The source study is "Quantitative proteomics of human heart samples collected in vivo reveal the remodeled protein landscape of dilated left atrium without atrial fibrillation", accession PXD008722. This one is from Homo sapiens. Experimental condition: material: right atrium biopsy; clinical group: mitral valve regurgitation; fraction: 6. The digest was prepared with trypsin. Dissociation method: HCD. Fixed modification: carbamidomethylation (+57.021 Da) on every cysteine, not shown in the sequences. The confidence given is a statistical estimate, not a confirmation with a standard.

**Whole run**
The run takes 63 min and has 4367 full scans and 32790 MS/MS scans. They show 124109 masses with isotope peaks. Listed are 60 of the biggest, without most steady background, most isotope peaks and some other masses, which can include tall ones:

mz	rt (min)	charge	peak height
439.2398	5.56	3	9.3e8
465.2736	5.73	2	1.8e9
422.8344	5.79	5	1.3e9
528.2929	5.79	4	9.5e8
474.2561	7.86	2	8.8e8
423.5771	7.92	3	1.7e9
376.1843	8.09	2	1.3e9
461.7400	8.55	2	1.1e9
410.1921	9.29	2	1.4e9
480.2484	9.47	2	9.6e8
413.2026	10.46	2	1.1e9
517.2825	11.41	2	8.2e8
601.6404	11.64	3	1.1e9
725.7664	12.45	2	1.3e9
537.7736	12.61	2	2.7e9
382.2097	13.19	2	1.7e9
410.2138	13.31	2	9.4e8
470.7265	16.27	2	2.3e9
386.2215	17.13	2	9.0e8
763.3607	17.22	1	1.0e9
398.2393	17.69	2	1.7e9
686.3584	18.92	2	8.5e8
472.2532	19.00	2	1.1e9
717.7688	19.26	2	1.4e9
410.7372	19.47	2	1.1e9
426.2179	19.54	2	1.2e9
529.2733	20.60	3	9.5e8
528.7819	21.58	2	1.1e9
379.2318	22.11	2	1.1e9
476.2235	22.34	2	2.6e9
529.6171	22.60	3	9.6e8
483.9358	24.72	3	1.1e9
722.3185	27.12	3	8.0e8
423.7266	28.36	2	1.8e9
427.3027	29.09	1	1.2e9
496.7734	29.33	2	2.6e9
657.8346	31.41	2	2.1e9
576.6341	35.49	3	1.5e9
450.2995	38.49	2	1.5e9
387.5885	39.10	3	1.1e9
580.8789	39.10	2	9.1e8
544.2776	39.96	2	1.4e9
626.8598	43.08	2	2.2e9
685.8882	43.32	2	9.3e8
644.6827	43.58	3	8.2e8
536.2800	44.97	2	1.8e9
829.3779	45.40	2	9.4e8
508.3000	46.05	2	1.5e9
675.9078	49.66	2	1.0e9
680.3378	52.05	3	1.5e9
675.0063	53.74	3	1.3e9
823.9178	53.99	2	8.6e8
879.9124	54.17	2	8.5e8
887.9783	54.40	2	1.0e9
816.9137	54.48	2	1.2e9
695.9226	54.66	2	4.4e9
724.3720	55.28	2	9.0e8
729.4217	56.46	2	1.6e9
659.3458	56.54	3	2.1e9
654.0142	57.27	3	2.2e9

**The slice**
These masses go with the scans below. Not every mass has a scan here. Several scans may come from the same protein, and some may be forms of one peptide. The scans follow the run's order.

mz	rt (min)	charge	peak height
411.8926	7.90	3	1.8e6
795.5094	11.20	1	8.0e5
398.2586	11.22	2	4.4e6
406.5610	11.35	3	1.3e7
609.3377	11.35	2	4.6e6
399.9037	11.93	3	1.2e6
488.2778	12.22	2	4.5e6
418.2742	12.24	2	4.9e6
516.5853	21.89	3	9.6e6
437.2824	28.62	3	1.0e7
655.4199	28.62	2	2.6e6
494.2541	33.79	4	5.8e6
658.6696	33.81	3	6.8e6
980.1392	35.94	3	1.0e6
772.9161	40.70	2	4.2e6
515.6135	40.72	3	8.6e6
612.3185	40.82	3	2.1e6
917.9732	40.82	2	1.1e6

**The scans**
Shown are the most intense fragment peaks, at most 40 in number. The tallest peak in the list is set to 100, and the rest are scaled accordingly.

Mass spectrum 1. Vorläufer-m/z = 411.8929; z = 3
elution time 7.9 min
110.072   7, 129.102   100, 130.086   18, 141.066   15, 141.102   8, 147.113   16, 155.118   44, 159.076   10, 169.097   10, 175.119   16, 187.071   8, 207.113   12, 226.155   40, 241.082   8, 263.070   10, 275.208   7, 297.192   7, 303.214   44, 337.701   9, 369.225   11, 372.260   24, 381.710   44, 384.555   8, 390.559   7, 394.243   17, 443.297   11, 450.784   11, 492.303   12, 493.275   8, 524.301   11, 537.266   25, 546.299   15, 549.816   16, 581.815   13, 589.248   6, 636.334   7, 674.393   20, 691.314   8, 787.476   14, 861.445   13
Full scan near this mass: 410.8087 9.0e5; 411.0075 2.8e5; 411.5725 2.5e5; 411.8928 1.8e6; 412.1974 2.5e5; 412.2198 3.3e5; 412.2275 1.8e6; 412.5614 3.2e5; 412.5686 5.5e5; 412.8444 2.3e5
Leading candidate: ADM(ox)ILKQDKR (99%)
Source protein: Titin (TTN, Q8WZ42)
Fragment annotation: {"159.076": "a2", "175.119": "y1", "187.071": "b2", "303.214": "y2", "337.701": "y5^2", "390.559": "prec-CH4SO^3", "394.243": "y6^2", "450.784": "y7^2", "492.303": "y8-CH4SO^2", "524.301": "y8^2", "546.299": "y4", "549.816": "y9-CH4SO^2", "581.815": "y9^2", "674.393": "y5", "787.476": "y6"}

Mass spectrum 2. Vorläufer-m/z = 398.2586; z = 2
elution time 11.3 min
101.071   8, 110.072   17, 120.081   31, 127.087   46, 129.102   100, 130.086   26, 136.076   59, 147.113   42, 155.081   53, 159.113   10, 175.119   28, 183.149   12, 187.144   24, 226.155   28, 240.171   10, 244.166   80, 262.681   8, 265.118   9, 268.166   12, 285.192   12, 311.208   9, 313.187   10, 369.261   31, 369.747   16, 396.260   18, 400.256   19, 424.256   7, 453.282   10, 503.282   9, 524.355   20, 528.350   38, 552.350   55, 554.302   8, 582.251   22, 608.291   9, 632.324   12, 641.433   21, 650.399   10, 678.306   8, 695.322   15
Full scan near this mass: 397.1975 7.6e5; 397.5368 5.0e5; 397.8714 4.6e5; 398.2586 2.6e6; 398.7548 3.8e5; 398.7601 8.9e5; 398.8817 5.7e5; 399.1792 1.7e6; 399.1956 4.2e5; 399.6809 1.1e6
Leading candidate: GPIKGVPK (99%)
Source protein: Titin (TTN, Q8WZ42)
Fragment annotation: {"127.087": "a2", "129.102": "y1-H2O", "130.086": "y1-NH3", "147.113": "y1", "155.081": "b2", "226.155": "y2-H2O", "240.171": "a3", "244.166": "y2", "268.166": "b3", "285.192": "int(KGV)", "369.747": "y7^2", "396.260": "b4", "400.256": "y4", "453.282": "b5", "524.355": "a6", "528.350": "y5", "552.350": "b6", "641.433": "y6"}

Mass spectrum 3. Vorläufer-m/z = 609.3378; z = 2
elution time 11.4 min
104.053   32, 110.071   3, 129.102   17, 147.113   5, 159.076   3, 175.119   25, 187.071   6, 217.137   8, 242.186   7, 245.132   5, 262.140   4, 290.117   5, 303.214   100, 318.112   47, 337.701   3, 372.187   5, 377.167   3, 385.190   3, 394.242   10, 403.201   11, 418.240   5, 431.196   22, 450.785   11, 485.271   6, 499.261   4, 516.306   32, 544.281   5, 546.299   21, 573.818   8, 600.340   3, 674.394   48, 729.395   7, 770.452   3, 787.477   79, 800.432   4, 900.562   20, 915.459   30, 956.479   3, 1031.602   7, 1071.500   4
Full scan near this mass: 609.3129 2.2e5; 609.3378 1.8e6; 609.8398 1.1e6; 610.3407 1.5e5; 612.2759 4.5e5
Compared with scan 1, the neutral mass is about 16.00 Da lighter. The peaks in common include that scan's y1, y2, y4, y5, y5^2, y6, y6^2 and y7^2. Moved by the same mass, divided by the ion's charge: that scan's y8^2 to 516.306, y9^2 to 573.818.
Leading candidate: ADMILKQDKR (99%)
Source protein: Titin (TTN, Q8WZ42)
Fragment annotation: {"104.053": "imm. M", "159.076": "a2", "175.119": "y1", "187.071": "b2", "217.137": "int(MI-CO)", "242.186": "int(LK)", "245.132": "int(MI)", "290.117": "a3", "303.214": "y2", "318.112": "b3", "337.701": "y5^2", "372.187": "int(KQD)", "394.242": "y6^2", "403.201": "a4", "418.240": "y3", "431.196": "b4", "450.785": "y7^2", "485.271": "int(LKQD)", "516.306": "y8^2", "544.281": "b5", "546.299": "y4", "573.818": "y9^2", "674.394": "y5", "770.452": "y6-NH3", "787.477": "y6", "800.432": "b7", "900.562": "y7", "915.459": "b8", "1031.602": "y8"}

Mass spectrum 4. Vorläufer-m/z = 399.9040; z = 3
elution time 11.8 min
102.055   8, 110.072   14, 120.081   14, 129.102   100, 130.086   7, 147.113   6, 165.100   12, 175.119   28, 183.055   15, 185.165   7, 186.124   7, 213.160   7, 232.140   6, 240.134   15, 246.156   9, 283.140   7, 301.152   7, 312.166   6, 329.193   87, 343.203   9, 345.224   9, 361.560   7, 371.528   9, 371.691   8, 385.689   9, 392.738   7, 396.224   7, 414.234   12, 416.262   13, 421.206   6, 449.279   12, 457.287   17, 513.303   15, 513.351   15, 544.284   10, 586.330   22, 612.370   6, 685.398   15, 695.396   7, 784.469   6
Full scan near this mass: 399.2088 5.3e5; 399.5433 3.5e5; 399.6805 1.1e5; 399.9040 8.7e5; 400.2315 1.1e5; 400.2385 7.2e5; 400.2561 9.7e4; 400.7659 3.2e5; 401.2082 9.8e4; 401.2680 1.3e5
Leading candidate: DGKIVVEKPGR (99%)
Source protein: Titin (TTN, Q8WZ42)
Fragment annotation: {"102.055": "imm. E", "165.100": "y3^2", "175.119": "y1", "185.165": "int(IV-CO)", "186.124": "int(GK)", "213.160": "int(IV)", "232.140": "y2", "283.140": "b3-H2O", "301.152": "b3", "312.166": "y3-NH3", "329.193": "y3", "343.203": "y6^2", "361.560": "y10^3", "392.738": "y7^2", "396.224": "b4-H2O", "414.234": "b4", "449.279": "y8^2", "457.287": "y4", "513.303": "b5", "586.330": "y5", "612.370": "b6", "685.398": "y6", "784.469": "y7"}

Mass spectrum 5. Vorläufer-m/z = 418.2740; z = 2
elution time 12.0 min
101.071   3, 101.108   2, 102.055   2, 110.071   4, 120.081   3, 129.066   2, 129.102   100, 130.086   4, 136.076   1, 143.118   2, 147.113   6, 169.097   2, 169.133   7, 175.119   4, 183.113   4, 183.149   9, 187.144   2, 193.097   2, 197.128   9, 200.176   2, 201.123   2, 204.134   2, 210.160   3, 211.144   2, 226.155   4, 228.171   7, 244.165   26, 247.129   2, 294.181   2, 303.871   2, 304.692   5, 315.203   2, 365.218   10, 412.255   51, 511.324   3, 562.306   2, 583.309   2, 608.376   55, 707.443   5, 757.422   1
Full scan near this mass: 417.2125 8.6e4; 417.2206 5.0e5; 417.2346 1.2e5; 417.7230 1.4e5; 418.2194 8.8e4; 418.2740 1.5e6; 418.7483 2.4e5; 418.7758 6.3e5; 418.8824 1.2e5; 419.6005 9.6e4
Leading candidate: KVPVPAPK (98%)
Source protein: Titin (TTN, Q8WZ42)
Fragment annotation: {"101.108": "a1", "129.102": "y1-H2O", "130.086": "y1-NH3", "147.113": "y1", "169.097": "int(PA)", "169.133": "int(VP-CO)", "197.128": "int(VP)", "200.176": "a2", "204.134": "b4-NH3^2", "210.160": "b2-H2O", "211.144": "b2-NH3", "226.155": "y2-H2O", "228.171": "b2", "244.165": "y2", "294.181": "int(PVP)", "304.692": "y6^2", "315.203": "y3", "365.218": "int(PVPA)", "412.255": "y4", "511.324": "y5", "608.376": "y6", "707.443": "y7"}

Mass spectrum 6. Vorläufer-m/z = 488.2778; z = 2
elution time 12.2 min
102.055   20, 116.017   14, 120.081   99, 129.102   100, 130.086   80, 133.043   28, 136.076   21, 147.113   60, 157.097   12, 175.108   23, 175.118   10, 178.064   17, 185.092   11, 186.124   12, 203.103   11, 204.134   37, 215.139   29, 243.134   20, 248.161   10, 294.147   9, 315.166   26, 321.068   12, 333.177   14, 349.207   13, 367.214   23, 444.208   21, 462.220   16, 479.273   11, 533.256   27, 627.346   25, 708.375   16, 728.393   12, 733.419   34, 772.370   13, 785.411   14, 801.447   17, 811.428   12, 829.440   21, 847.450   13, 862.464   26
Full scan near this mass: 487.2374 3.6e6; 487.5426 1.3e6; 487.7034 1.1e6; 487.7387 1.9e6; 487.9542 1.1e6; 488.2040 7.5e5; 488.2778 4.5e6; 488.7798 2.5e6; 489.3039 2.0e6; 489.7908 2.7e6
Leading candidate: LEIRDTTK (99%)
Source protein: Titin (TTN, Q8WZ42)
Fragment annotation: {"102.055": "imm. E", "129.102": "y1-H2O", "130.086": "y1-NH3", "147.113": "y1", "215.139": "a2", "243.134": "b2", "248.161": "y2", "349.207": "y3", "367.214": "y6^2", "479.273": "prec-H2O^2", "627.346": "b5", "728.393": "b6", "733.419": "y6", "801.447": "a7", "811.428": "b7-H2O", "829.440": "b7", "862.464": "y7"}

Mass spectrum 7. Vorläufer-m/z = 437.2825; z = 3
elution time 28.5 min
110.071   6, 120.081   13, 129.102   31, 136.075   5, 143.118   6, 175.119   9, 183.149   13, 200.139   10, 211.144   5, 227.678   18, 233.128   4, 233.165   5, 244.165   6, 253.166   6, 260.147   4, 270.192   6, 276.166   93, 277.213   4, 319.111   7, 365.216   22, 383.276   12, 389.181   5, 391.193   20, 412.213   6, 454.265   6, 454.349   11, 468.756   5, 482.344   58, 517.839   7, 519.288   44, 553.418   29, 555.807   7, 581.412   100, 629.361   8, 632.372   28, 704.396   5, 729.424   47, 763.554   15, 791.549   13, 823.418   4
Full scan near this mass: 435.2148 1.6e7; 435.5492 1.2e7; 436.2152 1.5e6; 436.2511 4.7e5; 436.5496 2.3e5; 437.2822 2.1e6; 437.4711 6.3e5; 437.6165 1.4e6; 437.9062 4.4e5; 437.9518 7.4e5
Leading candidate: LRIVVPLKDTR (99%)
Source protein: Titin (TTN, Q8WZ42)
Fragment annotation: {"175.119": "y1", "183.149": "int(PL-CO)", "211.144": "int(PL)", "233.165": "b4-NH3^2", "253.166": "b2-NH3", "260.147": "y4^2", "270.192": "b2", "276.166": "y2", "365.216": "y6^2", "383.276": "b3", "391.193": "y3", "454.265": "int(PLKD)", "454.349": "a4", "482.344": "b4", "517.839": "b9^2", "519.288": "y4", "553.418": "a5", "581.412": "b5", "632.372": "y5", "729.424": "y6", "763.554": "a7", "791.549": "b7"}

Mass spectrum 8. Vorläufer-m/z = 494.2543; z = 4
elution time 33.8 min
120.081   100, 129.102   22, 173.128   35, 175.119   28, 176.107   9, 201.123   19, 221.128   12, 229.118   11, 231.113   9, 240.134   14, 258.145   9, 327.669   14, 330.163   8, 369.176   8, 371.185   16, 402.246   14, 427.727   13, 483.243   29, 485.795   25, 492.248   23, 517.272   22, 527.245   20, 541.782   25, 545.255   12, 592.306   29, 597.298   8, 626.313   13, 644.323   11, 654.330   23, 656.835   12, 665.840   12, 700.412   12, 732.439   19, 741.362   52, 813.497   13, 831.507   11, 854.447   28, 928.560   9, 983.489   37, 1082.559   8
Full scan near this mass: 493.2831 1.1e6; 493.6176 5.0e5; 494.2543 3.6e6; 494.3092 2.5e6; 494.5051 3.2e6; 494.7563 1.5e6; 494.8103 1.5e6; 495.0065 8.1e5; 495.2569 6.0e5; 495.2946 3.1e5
Leading candidate: EKESAVFTVELSHDNIR (99%)
Source protein: Titin (TTN, Q8WZ42)
Fragment annotation: {"120.081": "imm. F", "173.128": "int(TV-CO)", "175.119": "y1", "201.123": "int(TV)", "229.118": "int(VE)", "240.134": "b2-H2O", "258.145": "b2", "327.669": "y5^2", "330.163": "int(TVE)", "369.176": "b3-H2O", "371.185": "y6^2", "402.246": "y3", "427.727": "y7^2", "483.243": "y8-H2O^2", "492.248": "y8^2", "517.272": "y4", "527.245": "b5-H2O", "541.782": "y9^2", "545.255": "b5", "592.306": "y10^2", "626.313": "b6-H2O", "644.323": "b6", "654.330": "y5", "656.835": "y11-H2O^2", "665.840": "y11^2", "741.362": "y6", "854.447": "y7", "983.489": "y8", "1082.559": "y9"}
Looks chimeric with: RVPFSLLR (2+, m/z 494.31): b6 700.412, y6 732.439, b7 813.497, y7 831.507

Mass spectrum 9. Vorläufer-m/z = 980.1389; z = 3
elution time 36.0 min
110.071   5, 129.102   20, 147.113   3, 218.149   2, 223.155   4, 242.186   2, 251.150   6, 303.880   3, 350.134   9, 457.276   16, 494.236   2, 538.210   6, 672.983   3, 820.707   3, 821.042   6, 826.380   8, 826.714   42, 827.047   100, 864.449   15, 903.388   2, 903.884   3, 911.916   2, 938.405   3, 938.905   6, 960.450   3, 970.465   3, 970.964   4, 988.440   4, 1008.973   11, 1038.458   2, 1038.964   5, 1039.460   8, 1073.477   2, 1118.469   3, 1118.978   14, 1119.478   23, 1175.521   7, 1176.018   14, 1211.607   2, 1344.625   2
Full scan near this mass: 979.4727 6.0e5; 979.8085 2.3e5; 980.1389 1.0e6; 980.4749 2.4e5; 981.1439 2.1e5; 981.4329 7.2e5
Leading candidate: HLQDVTLKEGQTCTM(ox)TCQFSVPNVK as its M+1 isotope (60%)
Source protein: Titin (TTN, Q8WZ42), if the peptide is right
Fragment annotation: {"110.071": "imm. H", "129.102": "y1-H2O", "147.113": "y1", "223.155": "a2", "251.150": "b2", "457.276": "y4", "494.236": "b4"}

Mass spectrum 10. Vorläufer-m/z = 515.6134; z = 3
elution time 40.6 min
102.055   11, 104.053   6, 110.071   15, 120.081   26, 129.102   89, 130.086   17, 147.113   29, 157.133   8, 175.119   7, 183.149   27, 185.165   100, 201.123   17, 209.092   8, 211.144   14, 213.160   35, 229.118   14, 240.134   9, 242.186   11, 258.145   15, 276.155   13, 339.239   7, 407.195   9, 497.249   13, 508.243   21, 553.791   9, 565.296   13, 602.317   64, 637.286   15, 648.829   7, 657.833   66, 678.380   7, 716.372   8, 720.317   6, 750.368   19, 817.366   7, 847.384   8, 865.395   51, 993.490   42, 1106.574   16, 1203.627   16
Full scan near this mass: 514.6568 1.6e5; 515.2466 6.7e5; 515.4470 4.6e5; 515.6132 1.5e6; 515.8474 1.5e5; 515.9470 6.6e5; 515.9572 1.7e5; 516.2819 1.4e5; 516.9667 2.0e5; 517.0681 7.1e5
Leading candidate: IVEPLKDIETMEK (99%)
Source protein: Titin (TTN, Q8WZ42)
Fragment annotation: {"102.055": "imm. E", "104.053": "imm. M", "129.102": "y1-H2O", "130.086": "y1-NH3", "147.113": "y1", "183.149": "int(PL-CO)", "185.165": "a2", "201.123": "int(VE-CO)", "211.144": "int(PL)", "213.160": "b2", "229.118": "int(VE)", "242.186": "int(LK)", "258.145": "y2-H2O", "276.155": "y2", "339.239": "int(PLK)", "407.195": "y3", "497.249": "y8^2", "508.243": "y4", "553.791": "y9^2", "602.317": "y10^2", "637.286": "y5", "657.833": "y11-H2O^2", "716.372": "y12^2", "750.368": "y6", "847.384": "y7-H2O", "865.395": "y7", "993.490": "y8", "1106.574": "y9", "1203.627": "y10"}

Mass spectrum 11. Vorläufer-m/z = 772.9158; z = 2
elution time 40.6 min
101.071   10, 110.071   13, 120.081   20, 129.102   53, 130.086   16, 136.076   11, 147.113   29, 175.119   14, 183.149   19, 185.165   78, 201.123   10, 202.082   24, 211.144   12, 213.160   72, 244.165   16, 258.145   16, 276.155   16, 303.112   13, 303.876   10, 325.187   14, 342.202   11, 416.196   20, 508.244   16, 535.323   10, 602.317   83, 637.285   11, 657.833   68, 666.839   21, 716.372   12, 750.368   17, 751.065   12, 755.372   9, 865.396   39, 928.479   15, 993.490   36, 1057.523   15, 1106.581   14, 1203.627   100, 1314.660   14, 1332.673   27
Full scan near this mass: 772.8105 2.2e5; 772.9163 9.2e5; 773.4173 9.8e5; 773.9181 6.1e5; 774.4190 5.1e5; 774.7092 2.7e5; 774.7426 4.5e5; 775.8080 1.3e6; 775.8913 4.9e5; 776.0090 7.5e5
Same neutral mass as scan 10, in a different charge state and at about the same time. Recurring here: that scan's y5, y6, y7, y8, y9, y10, y10^2 and y12^2.
Leading candidate: IVEPLKDIETMEK (99%)
Source protein: Titin (TTN, Q8WZ42)
Fragment annotation: {"129.102": "y1-H2O", "130.086": "y1-NH3", "147.113": "y1", "183.149": "int(PL-CO)", "185.165": "a2", "211.144": "int(PL)", "213.160": "b2", "258.145": "y2-H2O", "276.155": "y2", "342.202": "b3", "508.244": "y4", "602.317": "y10^2", "637.285": "y5", "657.833": "y11-H2O^2", "666.839": "y11^2", "716.372": "y12^2", "750.368": "y6", "865.396": "y7", "993.490": "y8", "1106.581": "y9", "1203.627": "y10", "1314.660": "y11-H2O", "1332.673": "y11"}

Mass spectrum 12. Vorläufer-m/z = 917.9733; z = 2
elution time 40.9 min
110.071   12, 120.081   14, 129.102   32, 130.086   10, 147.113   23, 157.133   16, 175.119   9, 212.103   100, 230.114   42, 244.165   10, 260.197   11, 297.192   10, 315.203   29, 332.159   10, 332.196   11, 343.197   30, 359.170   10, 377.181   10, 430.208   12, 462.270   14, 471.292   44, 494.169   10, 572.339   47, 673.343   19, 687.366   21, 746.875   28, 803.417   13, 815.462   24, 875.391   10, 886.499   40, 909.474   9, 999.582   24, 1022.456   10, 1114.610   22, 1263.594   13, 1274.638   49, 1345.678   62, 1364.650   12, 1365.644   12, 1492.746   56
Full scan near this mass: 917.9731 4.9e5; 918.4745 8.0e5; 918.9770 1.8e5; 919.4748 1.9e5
Leading candidate: GTAIFACDIAKDTPNIK (99%)
Source protein: Titin (TTN, Q8WZ42)
Fragment annotation: {"120.081": "imm. F", "129.102": "y1-H2O", "130.086": "y1-NH3", "147.113": "y1", "212.103": "b3-H2O", "230.114": "b3", "260.197": "y2", "315.203": "a4", "332.196": "int(AIF)", "343.197": "b4", "471.292": "y4", "494.169": "int(FACD)", "572.339": "y5", "673.343": "y12^2", "687.366": "y6", "746.875": "y13^2", "803.417": "y14^2", "815.462": "y7", "886.499": "y8", "999.582": "y9", "1114.610": "y10", "1263.594": "b12", "1274.638": "y11", "1345.678": "y12", "1364.650": "b13", "1365.644": "b13 M+1", "1492.746": "y13"}

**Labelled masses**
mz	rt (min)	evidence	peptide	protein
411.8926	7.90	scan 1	ADM(ox)ILKQDKR	TTN
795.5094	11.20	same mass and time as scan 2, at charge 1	GPIKGVPK	TTN
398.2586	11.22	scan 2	GPIKGVPK	TTN
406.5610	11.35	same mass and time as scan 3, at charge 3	ADMILKQDKR	TTN
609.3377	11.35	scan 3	ADMILKQDKR	TTN
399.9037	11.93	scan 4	DGKIVVEKPGR	TTN
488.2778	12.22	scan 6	LEIRDTTK	TTN
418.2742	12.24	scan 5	KVPVPAPK	TTN
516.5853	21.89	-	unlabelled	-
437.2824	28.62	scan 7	LRIVVPLKDTR	TTN
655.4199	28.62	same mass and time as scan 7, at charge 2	LRIVVPLKDTR	TTN
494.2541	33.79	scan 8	EKESAVFTVELSHDNIR	TTN
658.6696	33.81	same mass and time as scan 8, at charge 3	EKESAVFTVELSHDNIR	TTN
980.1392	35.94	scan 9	HLQDVTLKEGQTCTM(ox)TCQFSVPNVK as its M+1 isotope (uncertain)	TTN, if the peptide is right
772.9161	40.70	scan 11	IVEPLKDIETMEK	TTN
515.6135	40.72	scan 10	IVEPLKDIETMEK	TTN
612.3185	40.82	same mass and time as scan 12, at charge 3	GTAIFACDIAKDTPNIK	TTN
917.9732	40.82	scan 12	GTAIFACDIAKDTPNIK	TTN

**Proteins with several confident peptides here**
- Scans 1, 2, 3, 4, 5, 6, 7, 8, 10, 11 and 12: 9 peptides of Titin (TTN, Q8WZ42). These scans cover residues 9439-9446, 10971-10978, 11998-12005, 12174-12184, 12248-12264, 12869-12885, 13567-13577, 13663-13675 and 14654-14663 of its 34350 residues. Scan 9 may belong here too.